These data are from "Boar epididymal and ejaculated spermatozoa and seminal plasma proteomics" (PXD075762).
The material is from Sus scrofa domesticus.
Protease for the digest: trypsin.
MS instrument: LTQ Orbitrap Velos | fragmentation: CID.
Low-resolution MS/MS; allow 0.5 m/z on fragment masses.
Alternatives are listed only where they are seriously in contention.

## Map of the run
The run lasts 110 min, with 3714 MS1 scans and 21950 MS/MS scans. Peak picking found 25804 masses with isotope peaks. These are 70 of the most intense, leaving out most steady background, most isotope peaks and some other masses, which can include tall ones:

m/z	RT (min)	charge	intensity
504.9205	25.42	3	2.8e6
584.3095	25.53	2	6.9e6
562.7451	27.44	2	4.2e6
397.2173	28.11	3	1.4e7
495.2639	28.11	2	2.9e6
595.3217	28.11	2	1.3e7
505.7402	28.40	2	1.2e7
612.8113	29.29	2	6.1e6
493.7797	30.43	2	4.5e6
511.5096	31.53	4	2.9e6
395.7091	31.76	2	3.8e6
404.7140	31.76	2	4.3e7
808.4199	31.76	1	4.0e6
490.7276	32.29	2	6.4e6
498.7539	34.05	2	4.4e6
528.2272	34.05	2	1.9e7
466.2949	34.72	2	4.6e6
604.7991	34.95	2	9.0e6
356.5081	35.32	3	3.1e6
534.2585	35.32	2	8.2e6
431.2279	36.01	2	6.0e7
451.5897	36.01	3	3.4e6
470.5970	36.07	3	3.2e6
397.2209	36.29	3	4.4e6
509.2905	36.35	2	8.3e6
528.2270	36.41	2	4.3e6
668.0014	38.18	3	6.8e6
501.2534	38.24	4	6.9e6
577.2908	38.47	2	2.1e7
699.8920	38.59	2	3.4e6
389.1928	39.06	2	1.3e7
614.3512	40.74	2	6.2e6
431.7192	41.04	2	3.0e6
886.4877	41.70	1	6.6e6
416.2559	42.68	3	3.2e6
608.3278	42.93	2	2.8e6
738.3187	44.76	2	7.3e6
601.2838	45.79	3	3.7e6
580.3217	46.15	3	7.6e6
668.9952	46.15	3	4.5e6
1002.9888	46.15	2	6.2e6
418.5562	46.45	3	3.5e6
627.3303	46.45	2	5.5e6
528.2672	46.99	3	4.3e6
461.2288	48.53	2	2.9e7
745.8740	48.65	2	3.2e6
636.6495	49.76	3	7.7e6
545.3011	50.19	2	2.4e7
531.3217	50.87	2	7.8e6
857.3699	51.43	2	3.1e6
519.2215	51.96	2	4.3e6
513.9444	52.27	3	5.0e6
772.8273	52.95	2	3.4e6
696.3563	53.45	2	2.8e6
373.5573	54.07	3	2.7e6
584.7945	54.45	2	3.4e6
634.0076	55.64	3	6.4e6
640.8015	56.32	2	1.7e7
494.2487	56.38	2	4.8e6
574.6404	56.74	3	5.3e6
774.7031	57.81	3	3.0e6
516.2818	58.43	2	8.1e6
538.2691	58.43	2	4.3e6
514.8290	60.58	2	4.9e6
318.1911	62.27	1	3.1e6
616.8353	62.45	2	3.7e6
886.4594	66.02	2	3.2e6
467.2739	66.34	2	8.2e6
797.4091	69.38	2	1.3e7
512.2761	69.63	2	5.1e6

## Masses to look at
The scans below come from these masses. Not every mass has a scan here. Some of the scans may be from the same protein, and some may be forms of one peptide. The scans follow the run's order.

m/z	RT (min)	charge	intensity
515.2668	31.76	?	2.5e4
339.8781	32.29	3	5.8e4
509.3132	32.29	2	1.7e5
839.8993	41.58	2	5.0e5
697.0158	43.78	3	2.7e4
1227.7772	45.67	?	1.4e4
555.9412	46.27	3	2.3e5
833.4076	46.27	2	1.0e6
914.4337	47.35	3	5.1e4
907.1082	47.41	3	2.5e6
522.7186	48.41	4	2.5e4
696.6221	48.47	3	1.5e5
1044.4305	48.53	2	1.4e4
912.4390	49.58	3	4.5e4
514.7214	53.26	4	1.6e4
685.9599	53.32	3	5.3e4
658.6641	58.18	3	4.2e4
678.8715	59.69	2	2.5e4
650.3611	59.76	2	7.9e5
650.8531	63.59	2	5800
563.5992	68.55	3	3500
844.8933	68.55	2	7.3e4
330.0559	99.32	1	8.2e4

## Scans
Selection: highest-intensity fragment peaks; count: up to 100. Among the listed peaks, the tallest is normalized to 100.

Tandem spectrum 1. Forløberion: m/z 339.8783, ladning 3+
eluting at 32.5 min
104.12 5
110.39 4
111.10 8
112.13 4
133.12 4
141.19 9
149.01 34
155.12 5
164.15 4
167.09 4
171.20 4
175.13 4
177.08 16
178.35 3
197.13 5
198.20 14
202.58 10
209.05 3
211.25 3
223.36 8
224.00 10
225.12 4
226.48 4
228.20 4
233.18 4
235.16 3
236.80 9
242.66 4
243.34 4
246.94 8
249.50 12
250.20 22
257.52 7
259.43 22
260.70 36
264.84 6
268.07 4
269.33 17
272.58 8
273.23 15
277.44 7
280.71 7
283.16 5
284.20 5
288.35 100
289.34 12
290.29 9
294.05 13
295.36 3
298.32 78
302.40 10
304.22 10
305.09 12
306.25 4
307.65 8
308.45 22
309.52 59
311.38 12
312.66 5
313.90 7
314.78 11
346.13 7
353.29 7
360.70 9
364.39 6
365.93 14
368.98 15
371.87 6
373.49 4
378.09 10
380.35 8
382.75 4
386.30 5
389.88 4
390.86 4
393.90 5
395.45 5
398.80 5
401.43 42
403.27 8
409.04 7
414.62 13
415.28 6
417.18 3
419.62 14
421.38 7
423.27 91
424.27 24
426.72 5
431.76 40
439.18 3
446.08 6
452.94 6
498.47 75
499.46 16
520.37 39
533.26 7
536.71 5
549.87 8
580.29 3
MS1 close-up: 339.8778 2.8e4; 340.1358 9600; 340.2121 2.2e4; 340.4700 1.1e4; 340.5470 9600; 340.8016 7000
Explained peaks: y1 +R (175.13); y2 +L (288.35); y3 +I (401.43); y4 +P (498.47); y5++ +P (298.32); b4 (423.27); b5 +P (520.37); b5++ (260.70); b6++ +P (309.52); b7++ +I (365.93); b4 13C (424.27); y4 13C (499.46)
Best candidate: SHVVPPILR - 0.95

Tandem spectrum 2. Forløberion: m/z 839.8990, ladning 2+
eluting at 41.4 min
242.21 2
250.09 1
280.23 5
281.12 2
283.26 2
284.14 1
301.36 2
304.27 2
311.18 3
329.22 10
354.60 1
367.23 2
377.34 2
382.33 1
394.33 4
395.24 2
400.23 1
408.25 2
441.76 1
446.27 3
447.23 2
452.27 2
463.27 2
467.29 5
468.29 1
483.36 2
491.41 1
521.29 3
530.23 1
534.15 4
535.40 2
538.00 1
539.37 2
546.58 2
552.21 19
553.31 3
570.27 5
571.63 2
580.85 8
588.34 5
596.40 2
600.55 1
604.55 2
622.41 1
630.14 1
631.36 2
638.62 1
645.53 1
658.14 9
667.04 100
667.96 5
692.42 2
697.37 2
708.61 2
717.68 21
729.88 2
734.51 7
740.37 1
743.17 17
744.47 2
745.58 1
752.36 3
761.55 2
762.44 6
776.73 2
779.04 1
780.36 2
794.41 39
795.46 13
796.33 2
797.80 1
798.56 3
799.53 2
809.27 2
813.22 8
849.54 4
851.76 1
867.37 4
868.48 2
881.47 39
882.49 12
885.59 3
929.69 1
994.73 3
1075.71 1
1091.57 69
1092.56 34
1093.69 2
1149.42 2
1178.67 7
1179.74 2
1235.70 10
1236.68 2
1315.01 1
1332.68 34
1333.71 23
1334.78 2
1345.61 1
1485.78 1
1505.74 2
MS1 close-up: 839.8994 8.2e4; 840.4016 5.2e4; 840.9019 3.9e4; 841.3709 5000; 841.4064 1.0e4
Explained peaks: y3 +YER (467.29); y6 +PTE (794.41); y7 +S (881.47); y9 +PL (1091.57); y10 +S (1178.67); y11 +G (1235.70); y12 +P (1332.68); y12++ (667.04); y13++ +T (717.68); b7 (588.34); b9 +PL (798.56); b10 +S (885.59); y10-H2O++ (580.85); y12-H2O++ (658.14); b4-H2O (329.22); b7-H2O (570.27); y3 13C (468.29); y6 13C (795.46); b9 13C (799.53); y7 13C (882.49); y9 13C (1092.56); y10 13C (1179.74); y11 13C (1236.68); y12 13C (1333.71)
Best candidate: SASTPGSPLSPTEYER - 0.99

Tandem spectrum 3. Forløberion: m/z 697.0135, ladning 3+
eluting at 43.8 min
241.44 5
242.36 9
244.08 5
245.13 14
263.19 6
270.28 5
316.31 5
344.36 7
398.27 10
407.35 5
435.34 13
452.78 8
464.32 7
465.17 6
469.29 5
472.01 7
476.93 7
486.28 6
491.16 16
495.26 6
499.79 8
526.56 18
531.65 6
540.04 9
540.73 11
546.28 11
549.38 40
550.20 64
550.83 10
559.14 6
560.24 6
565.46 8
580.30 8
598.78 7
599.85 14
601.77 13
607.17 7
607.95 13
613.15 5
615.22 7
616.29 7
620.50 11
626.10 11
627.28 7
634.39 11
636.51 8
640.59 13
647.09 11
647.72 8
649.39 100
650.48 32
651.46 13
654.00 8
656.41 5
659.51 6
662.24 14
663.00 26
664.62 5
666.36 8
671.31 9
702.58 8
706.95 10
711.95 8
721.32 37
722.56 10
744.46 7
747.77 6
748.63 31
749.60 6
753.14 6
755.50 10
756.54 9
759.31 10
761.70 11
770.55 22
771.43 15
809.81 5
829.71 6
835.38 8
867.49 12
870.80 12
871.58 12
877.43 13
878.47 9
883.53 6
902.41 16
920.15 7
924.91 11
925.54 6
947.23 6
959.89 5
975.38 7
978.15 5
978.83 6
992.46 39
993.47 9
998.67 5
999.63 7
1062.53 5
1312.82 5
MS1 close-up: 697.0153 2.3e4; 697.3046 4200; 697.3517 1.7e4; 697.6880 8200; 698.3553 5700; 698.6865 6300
Explained peaks: y3 +IM[Oxidation]R (435.34); y4 +D (550.20); y5 +V (649.39); y6 +V (748.63); y7 +E (877.43); y8 +D (992.46); y9++ +V (546.28); b2 +RL (270.28); b3 +Q (398.27); b4 +Q (526.56); b6 +TQ (755.50); b8 +N[Deamidated]Q (998.67); b8++ (499.79); b9++ +V (549.38); b11++ +DE (671.31); b12++ +V (721.32); b13++ +V (770.55); b12-H2O++ (711.95); b13-H2O++ (761.70); a2 (242.36); y5 13C (650.48); y6 13C (749.60); y7 13C (878.47); y8 13C (993.47)
Best candidate: RLQQTQN[Deamidated]QVDEVVDIM[Oxidation]R - 0.65; else RLQQTQ[Deamidated]NQVDEVVDIM[Oxidation]R - 0.20; else RLQQTQNQ[Deamidated]VDEVVDIM[Oxidation]R - 0.05
Localization is not certain.

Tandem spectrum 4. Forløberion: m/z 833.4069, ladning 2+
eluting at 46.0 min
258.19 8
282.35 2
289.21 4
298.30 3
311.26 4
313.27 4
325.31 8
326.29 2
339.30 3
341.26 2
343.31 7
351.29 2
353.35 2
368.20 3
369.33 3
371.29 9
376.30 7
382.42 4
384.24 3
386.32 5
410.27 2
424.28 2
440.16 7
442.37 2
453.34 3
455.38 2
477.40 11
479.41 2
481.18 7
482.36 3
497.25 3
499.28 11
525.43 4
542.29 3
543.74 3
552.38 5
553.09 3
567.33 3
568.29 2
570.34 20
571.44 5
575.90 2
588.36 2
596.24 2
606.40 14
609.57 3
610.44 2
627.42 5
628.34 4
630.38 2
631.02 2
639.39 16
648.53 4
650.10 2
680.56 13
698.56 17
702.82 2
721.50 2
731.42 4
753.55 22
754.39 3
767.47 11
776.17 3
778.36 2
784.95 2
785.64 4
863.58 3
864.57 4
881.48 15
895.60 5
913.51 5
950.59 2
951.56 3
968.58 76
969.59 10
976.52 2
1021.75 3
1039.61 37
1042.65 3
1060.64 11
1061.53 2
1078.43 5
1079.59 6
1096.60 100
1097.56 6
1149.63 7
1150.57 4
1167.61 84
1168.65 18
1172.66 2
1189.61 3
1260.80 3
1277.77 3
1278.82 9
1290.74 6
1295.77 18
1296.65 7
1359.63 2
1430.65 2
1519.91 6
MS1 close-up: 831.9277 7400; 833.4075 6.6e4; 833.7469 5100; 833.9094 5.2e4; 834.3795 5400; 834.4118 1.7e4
Explained peaks: y3 +AAK (289.21); y4 +S (376.30); y5 +T (477.40); y6 +E (606.40); y7 +F (753.55); y8 +Q (881.48); y9 +S (968.58); y10 +A (1039.61); y11 +G (1096.60); y12 +A (1167.61); y13 +Q (1295.77); b3 +ADA (258.19); b4 +L (371.29); b5 +Q (499.28); b6 +A (570.34); b7 +G (627.42); b8 +A (698.56); b10 +SQ (913.51); b11 +F (1060.64); b12 +E (1189.61); b13 +T (1290.74); b16 +SAA (1519.91); y6-H2O (588.36); y8-H2O (863.58); y8-NH3 (864.57); y9-H2O (950.59); y9-NH3 (951.56); y11-NH3 (1079.59); y12-H2O (1149.63); y13-H2O (1277.77); y13-H2O++ (639.39); b4-H2O (353.35); b6-H2O (552.38); b8-H2O (680.56); b9-H2O (767.47); b10-H2O (895.60); b11-H2O (1042.65); b12-NH3 (1172.66); b14-H2O (1359.63); b15-H2O (1430.65); a4 (343.31); a6 (542.29); b6 13C (571.44); y7 13C (754.39); y9 13C (969.59); b11 13C (1061.53); y11 13C (1097.56); y12 13C (1168.65); y13 13C (1296.65)
Best candidate: ADALQAGASQFETSAAK - 0.99

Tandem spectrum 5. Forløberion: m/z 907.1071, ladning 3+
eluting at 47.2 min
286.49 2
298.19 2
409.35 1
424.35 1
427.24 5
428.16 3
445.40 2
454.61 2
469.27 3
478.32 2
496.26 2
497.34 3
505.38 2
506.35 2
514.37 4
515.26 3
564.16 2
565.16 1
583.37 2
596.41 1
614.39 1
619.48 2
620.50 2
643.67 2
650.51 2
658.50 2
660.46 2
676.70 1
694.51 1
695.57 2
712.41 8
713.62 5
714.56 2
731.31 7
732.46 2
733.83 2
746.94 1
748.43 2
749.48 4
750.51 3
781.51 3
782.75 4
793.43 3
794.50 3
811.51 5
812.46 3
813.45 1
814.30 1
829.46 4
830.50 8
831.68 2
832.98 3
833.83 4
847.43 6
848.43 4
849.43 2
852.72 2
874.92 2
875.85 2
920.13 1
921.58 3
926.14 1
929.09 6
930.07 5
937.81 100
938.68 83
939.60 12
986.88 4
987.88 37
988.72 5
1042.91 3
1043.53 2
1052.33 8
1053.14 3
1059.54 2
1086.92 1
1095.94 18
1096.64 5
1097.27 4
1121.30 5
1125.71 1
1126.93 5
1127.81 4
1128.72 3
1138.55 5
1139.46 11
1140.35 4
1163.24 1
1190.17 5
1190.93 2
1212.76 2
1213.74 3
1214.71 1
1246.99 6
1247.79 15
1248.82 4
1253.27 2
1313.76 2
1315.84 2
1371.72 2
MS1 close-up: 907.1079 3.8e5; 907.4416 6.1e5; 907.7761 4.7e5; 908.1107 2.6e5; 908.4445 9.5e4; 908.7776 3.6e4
Explained peaks: -
Best candidate: no confident match

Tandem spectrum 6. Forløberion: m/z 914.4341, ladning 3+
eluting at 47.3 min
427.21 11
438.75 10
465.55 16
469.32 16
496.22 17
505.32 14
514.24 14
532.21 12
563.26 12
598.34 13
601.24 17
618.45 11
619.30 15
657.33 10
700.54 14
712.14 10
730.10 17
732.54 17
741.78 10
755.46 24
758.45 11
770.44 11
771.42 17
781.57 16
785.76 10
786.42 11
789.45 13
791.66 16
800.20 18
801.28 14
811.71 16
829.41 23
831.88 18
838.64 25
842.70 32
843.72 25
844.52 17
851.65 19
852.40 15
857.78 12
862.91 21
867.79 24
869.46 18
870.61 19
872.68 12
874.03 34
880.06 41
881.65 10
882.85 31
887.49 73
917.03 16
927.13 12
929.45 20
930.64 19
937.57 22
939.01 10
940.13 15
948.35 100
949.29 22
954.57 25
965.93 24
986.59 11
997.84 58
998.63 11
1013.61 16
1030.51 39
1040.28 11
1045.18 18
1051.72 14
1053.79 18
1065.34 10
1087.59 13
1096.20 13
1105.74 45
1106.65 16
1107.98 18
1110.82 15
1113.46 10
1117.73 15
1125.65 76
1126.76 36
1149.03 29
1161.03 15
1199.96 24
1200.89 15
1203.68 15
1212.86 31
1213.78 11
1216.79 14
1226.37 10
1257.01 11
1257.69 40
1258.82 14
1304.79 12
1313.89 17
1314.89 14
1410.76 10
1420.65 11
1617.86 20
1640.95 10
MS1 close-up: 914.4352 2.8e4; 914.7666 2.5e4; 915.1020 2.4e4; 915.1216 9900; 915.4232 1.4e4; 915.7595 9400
Explained peaks: y5 (505.32); y6 +I (618.45); y7 +H (755.46); y8 +S (842.70); y9 +S (929.45); y11 +PV (1125.65); y12 +S (1212.86); y13 +T (1313.89); y13++ (657.33); y15++ +TM[Oxidation] (781.57); y16++ +T (831.88); y19++ +VPI (986.59); y21++ +SE[Cation:Na] (1105.74); y22++ +S (1149.03); y23++ +T (1199.96); b5 (532.21); b6 +S (619.30); b7 +E[Cation:Na] (770.44); b8 +V (869.46); b4-H2O (427.21); b5-H2O (514.24); b9-H2O (948.35); b9-H2O 13C (949.29); y11 13C (1126.76); y12 13C (1213.78); y13 13C (1314.89)
Best candidate: EVDTSSEVPITTM[Oxidation]TSPVSSHITATGR with a sodium ion in place of a proton (+21.982 Da); the site is not settled - 0.90

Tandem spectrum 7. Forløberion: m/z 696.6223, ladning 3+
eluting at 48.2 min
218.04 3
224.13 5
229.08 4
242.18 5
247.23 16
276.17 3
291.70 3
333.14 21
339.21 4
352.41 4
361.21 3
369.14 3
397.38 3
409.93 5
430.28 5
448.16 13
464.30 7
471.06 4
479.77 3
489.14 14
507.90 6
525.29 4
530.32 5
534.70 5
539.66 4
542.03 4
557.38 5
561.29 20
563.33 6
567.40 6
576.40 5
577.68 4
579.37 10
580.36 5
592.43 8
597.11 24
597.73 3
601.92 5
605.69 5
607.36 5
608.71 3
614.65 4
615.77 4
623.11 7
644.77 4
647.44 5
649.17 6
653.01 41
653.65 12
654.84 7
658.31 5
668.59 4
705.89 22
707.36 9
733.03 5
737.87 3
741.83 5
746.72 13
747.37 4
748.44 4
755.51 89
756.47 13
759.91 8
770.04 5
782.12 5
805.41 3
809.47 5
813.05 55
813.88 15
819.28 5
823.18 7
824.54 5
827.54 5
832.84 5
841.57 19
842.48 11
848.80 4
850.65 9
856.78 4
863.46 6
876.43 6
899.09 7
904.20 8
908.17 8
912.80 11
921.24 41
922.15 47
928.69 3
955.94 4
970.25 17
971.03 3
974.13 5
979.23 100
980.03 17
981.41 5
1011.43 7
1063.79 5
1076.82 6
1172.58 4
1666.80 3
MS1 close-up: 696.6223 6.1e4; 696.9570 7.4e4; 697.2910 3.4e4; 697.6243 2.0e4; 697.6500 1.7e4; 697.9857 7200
Explained peaks: y2 +DL (247.23); y4 +GC[Carbamidomethyl] (464.30); y5 +D (579.37); y8 +DW[Dioxidation]V (1011.43); y14++ (827.54); b4 (563.33); b7 +GKD (863.46); b8++ +L (489.14); b10++ +TD (597.11); b11++ +W[Dioxidation] (705.89); b12++ +V (755.51); b13++ +D (813.05); b14++ +G (841.57); b15++ +C[Carbamidomethyl] (921.24); b16++ +D (979.23); b16+++ (653.01); y2-H2O (229.08); y5-H2O or b14+++ (561.29); b12-H2O++ or b12-NH3++ (746.72); b15-H2O++ or b15-NH3++ (912.80); b16-H2O++ or b16-NH3++ (970.25); y5 13C (580.36)
Best candidate: HHC[Carbamidomethyl]QGKDLTDW[Dioxidation]VDGC[Carbamidomethyl]DL - 0.90

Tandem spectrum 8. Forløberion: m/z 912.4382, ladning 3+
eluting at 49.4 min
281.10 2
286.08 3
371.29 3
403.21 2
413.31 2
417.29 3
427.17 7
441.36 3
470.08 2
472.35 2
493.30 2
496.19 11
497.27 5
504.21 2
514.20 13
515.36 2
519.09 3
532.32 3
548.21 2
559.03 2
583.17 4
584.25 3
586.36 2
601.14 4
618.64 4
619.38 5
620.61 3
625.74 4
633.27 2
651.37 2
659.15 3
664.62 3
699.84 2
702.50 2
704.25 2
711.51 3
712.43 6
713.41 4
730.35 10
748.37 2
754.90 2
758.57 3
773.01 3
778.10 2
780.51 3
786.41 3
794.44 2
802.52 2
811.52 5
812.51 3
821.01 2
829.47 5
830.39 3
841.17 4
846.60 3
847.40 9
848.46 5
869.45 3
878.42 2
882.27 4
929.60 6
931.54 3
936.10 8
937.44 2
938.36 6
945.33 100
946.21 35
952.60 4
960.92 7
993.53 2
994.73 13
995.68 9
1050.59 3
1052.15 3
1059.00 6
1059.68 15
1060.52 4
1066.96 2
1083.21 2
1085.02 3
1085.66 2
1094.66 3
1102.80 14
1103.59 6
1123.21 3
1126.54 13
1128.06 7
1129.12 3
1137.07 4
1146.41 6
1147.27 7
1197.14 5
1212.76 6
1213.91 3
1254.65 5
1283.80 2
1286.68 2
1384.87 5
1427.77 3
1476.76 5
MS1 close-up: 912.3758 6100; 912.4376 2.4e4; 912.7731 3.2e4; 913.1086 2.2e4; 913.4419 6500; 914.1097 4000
Explained peaks: -
Best candidate: unassigned

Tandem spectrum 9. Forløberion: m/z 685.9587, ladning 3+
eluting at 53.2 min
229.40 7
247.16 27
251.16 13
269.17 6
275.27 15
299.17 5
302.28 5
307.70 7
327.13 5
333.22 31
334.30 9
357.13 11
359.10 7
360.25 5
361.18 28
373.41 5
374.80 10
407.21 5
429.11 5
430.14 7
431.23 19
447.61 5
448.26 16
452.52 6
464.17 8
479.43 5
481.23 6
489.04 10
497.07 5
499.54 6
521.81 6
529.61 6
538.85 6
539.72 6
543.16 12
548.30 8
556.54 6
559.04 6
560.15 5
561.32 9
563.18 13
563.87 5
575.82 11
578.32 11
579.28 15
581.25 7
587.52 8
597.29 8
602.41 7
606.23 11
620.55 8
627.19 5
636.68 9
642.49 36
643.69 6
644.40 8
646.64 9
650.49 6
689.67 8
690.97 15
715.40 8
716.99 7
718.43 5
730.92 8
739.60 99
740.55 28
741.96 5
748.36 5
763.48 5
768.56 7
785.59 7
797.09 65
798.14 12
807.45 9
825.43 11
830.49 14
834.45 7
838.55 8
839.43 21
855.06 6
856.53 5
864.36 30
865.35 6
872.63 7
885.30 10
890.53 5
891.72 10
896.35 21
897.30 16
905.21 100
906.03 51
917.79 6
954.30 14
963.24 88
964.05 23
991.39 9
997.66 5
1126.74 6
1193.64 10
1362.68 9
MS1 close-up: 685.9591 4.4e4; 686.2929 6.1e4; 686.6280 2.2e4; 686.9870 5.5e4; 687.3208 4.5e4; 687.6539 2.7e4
Against scan 7, this peptide measures about 31.99 Da lighter. Shared peaks include scan 7's b4, b8++, y2, y4 and y5. Moved by the same mass, divided by the ion's charge: that scan's b12++ to 739.60, b13++ to 797.09, b14++ to 825.43, b15++ to 905.21, b16++ to 963.24.
Explained peaks: y2 +DL (247.16); y4 +GC[Carbamidomethyl] (464.17); y5 +D (579.28); y7 +WV (864.36); y10 +LTD (1193.64); y15++ (891.72); b2 +HH (275.27); b4 +C[Carbamidomethyl]Q (563.18); b6 +GK (748.36); b6++ (374.80); b8++ +DL (489.04); b12++ (739.60); b13++ +D (797.09); b14++ +G (825.43); b15++ +C[Carbamidomethyl] (905.21); b16++ +D (963.24); b16+++ (642.49); y5-H2O (561.32); b15-H2O++ (896.35); y7 13C (865.35)
Best candidate: HHC[Carbamidomethyl]QGKDLTDWVDGC[Carbamidomethyl]DL - 0.99

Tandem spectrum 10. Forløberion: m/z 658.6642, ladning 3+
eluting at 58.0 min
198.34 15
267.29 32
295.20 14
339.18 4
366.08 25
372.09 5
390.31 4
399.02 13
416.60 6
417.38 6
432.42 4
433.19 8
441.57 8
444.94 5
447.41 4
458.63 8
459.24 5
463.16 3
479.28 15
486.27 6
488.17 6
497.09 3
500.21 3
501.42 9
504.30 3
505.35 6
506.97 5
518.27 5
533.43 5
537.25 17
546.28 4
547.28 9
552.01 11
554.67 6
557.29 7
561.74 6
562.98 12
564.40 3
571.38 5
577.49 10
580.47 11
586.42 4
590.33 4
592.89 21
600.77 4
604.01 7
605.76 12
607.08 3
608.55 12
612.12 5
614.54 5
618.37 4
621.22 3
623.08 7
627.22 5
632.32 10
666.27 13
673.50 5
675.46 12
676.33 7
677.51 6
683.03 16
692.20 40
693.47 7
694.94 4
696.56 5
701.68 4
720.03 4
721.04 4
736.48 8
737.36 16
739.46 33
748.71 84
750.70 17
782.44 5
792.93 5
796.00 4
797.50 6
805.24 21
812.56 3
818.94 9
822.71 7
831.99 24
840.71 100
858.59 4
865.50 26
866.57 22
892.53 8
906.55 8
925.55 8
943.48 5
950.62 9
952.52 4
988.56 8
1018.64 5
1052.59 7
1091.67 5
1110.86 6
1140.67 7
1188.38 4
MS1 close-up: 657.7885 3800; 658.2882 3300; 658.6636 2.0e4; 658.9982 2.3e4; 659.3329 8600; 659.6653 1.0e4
Explained peaks: y4 (537.25); y5 +E (666.27); y6 +A (737.36); y7 +K (865.50); y9++ +TW[Dioxidation] (592.89); y11++ +TP (692.20); y12++ +L (748.71); y13++ +L (805.24); y14++ +A (840.71); b2 +FF (295.20); b3 +A (366.08); b4 +L (479.28); b6 +LT (693.47); y10-H2O++ (632.32); y11-H2O++ (683.03); y12-H2O++ (739.46); b6-H2O (675.46); a2 (267.29)
Best candidate: FFALLTPTW[Dioxidation]KAETTC[Carbamidomethyl]R - 0.85; else something unlisted - 0.15

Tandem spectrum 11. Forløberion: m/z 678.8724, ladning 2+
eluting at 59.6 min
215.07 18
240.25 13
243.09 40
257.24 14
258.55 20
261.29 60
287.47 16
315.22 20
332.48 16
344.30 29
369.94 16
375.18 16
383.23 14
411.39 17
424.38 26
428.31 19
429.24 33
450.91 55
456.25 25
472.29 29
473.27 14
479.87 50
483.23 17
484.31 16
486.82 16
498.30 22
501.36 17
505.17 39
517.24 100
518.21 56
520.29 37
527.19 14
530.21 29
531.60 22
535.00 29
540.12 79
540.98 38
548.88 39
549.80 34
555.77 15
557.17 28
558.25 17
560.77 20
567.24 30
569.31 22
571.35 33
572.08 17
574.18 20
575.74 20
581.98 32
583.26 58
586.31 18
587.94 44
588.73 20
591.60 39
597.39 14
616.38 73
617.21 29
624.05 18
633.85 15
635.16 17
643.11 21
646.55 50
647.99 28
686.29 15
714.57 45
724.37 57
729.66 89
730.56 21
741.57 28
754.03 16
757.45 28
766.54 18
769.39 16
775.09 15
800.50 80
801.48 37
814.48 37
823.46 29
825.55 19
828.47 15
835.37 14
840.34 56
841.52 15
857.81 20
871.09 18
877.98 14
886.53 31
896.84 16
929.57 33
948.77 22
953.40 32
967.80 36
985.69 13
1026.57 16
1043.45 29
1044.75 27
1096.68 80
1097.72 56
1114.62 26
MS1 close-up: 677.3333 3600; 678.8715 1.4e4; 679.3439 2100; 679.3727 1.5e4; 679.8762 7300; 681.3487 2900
Explained peaks: y2 +LE (261.29); y4 +K[Carbamidomethyl]A (517.24); y5 +V (616.38); y6 +L (729.66); y7 +A (800.50); y8 +E (929.57); y9 +N (1043.45); y10 +A (1114.62); b2 +IE (243.09); b4 +AN (428.31); b5 +E (557.17); b7 +AL (741.57); b8 +V (840.34); b10 +K[Carbamidomethyl]A (1096.68); b8-NH3 (823.46); a2 (215.07); y5 13C (617.21); y6 13C (730.56); y7 13C (801.48); b8 13C (841.52); b10 13C (1097.72)
Best candidate: IEANEALVK[Carbamidomethyl]ALE - 0.70; else something unlisted - 0.30

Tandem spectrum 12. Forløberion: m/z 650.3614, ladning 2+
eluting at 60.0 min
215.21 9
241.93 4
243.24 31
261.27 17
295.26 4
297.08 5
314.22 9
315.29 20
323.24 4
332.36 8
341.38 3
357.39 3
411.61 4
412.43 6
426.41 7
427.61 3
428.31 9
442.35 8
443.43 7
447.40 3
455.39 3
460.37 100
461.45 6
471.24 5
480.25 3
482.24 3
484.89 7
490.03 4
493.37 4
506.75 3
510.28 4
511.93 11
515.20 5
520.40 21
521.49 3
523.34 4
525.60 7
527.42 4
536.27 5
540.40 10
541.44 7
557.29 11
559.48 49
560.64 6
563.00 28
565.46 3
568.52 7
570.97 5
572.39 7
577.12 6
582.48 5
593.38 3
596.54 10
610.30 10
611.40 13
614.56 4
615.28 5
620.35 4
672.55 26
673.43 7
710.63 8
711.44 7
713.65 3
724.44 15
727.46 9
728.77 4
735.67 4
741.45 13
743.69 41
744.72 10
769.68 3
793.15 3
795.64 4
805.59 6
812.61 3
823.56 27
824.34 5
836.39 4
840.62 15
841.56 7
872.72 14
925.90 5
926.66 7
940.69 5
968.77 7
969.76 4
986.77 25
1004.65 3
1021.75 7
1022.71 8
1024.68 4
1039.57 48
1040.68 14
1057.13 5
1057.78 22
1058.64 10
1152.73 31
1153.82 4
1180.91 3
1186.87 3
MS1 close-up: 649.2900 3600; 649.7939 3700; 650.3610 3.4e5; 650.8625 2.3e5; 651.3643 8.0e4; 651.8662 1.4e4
Explained peaks: y2 +LE (261.27); y3 +A (332.36); y4 +K (460.37); y5 +V (559.48); y6 +L (672.55); y7 +A (743.69); y8 +E (872.72); y9 +N (986.77); y10 +A (1057.78); y11 +E (1186.87); b2 +IE (243.24); b3 +A (314.22); b4 +N (428.31); b5 +E (557.29); b7 +AL (741.45); b8 +V (840.62); b10 +KA (1039.57); b11 +L (1152.73); y4-H2O (442.35); b5-NH3 (540.40); b6-H2O (610.30); b6-NH3 (611.40); b7-NH3 (724.44); b8-NH3 (823.56); b10-H2O (1021.75); b10-NH3 (1022.71); a2 (215.21); b10++ or y10-H2O++ (520.40); y4 13C (461.45); y5 13C (560.64); y6 13C (673.43); y7 13C (744.72); b8 13C (841.56); b10 13C (1040.68); y10 13C (1058.64); b11 13C (1153.82)
Best candidate: IEANEALVKALE - 0.99

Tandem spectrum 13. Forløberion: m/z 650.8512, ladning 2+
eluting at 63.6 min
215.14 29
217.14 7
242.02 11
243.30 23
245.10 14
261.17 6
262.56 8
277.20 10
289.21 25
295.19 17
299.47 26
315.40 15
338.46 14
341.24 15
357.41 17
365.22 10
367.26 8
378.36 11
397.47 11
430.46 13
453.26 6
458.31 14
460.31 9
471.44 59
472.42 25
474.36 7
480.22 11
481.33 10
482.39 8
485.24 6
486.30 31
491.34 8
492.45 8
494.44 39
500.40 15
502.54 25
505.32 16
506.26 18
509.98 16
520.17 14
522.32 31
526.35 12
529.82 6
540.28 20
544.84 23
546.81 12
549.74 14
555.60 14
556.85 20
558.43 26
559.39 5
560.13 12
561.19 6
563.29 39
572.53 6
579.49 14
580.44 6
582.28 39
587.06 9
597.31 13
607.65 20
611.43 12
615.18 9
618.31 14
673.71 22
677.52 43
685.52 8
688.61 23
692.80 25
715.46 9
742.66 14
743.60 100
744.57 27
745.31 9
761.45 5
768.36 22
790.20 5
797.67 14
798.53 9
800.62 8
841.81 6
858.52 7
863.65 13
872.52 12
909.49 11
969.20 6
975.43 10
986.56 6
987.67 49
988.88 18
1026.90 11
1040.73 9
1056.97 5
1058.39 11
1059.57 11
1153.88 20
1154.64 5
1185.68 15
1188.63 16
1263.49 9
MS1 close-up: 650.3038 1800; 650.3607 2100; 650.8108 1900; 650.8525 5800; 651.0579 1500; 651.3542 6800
Relative to scan 12, this peptide measures about 0.98 Da heavier. The peaks in common include scan 12's b2, y2, y4, y7 and y8.
Explained peaks: y2 +LE (261.17); y4 +KA (460.31); y7 +ALV (743.60); y8 +E (872.52); y9 +N[Deamidated] (987.67); y9++ (494.44); y10++ +A (529.82); b2 +IE (243.30); b5 +AN[Deamidated]E (558.43); b7 +AL (742.66); b10 +VKA (1040.73); b11 +L (1153.88); b5-H2O (540.28); b6-H2O (611.43); a2 (215.14); y7 13C (744.57)
Best candidate: IEAN[Deamidated]EALVKALE - 0.95

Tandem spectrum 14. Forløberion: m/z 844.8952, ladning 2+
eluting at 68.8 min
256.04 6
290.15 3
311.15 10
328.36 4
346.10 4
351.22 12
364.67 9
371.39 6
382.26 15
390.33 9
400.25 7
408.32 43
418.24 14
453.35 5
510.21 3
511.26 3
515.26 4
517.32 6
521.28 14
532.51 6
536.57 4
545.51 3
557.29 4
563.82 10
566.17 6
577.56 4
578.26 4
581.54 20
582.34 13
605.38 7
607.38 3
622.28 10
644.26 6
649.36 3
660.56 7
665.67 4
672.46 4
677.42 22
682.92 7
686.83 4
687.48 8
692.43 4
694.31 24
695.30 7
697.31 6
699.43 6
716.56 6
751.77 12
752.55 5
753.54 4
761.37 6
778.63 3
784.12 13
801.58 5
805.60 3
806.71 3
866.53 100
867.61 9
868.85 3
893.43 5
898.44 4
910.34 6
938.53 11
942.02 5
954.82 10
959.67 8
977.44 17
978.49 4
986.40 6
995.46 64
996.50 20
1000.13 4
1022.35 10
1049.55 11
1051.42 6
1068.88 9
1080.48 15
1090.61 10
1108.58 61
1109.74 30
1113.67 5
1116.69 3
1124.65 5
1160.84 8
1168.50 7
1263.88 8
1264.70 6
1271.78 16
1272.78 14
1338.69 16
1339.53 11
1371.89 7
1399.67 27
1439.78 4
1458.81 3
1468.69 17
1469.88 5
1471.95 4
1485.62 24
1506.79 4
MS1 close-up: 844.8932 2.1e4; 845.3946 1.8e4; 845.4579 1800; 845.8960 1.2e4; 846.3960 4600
Explained peaks: y3 +FGK (351.22); y4 +G (408.32); y5 +L (521.28); y6 +T (622.28); y8 +DE (866.53); y9 +E (995.46); y10 +L (1108.58); y11 +Y (1271.78); y12 +Q (1399.67); b2 +AW[Dioxidation] (290.15); b3 +Q (418.24); b5 +YL (694.31); b7 +ED (938.53); b9 +ET (1168.50); b11 +LG (1338.69); b12 +F (1485.62); y6-NH3 (605.38); y9-H2O (977.44); y10-H2O (1090.61); b3-H2O (400.25); b5-NH3 (677.42); b8-H2O (1049.55); b12-NH3 (1468.69); a3 or y4-H2O (390.33); b5 13C (695.30); y8 13C (867.61); y9 13C (996.50); y10 13C (1109.74); y11 13C (1272.78); b11 13C (1339.53); b12-NH3 13C (1469.88)
Best candidate: AW[Dioxidation]QYLEDETLGFGK - 0.90

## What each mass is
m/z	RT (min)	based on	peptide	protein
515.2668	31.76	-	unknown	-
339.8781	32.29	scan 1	SHVVPPILR	SPMAP1
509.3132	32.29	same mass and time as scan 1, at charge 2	SHVVPPILR	SPMAP1
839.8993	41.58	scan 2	SASTPGSPLSPTEYER	ACRBP
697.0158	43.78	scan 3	RLQQTQN[Deamidated]QVDEVVDIM[Oxidation]R (site uncertain)	VAMP3
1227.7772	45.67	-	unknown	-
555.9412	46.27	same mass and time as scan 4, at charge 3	ADALQAGASQFETSAAK	VAMP3
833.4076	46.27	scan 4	ADALQAGASQFETSAAK	VAMP3
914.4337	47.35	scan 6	EVDTSSEVPITTM[Oxidation]TSPVSSHITATGR, carrying a sodium ion in place of a proton (+21.982 Da) at an undetermined site	ACRBP
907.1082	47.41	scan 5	unknown	-
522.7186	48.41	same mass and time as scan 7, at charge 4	HHC[Carbamidomethyl]QGKDLTDW[Dioxidation]VDGC[Carbamidomethyl]DL	SPACA3
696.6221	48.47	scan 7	HHC[Carbamidomethyl]QGKDLTDW[Dioxidation]VDGC[Carbamidomethyl]DL	SPACA3
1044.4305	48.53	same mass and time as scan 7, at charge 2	HHC[Carbamidomethyl]QGKDLTDW[Dioxidation]VDGC[Carbamidomethyl]DL	SPACA3
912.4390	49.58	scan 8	unknown	-
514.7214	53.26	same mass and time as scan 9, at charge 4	HHC[Carbamidomethyl]QGKDLTDWVDGC[Carbamidomethyl]DL	SPACA3
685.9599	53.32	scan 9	HHC[Carbamidomethyl]QGKDLTDWVDGC[Carbamidomethyl]DL	SPACA3
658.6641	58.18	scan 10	FFALLTPTW[Dioxidation]KAETTC[Carbamidomethyl]R	ACRBP
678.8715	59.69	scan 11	IEANEALVK[Carbamidomethyl]ALE (uncertain)	ATP synthase F(1) complex subunit delta, mitochondrial (A0A8D1ULM4), if the peptide is right
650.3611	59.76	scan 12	IEANEALVKALE	ATP synthase F(1) complex subunit delta, mitochondrial (A0A8D1ULM4)
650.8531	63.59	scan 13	IEAN[Deamidated]EALVKALE	ATP synthase F(1) complex subunit delta, mitochondrial (A0A8D1ULM4)
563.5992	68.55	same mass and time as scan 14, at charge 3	AW[Dioxidation]QYLEDETLGFGK	ACRBP
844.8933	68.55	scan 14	AW[Dioxidation]QYLEDETLGFGK	ACRBP
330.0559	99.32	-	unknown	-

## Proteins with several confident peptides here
- Scans 2, 6, 10 and 14: 4 peptides of Acrosin-binding protein (ACRBP, Q29016). These scans cover residues 30-61, 137-162 and 341-354 of its 539 residues.
- Scans 3 and 4: 2 peptides of Vesicle associated membrane protein 3 (VAMP3, A0A287BEC7). These scans cover residues 17-33 and 53-69 of its 216 residues.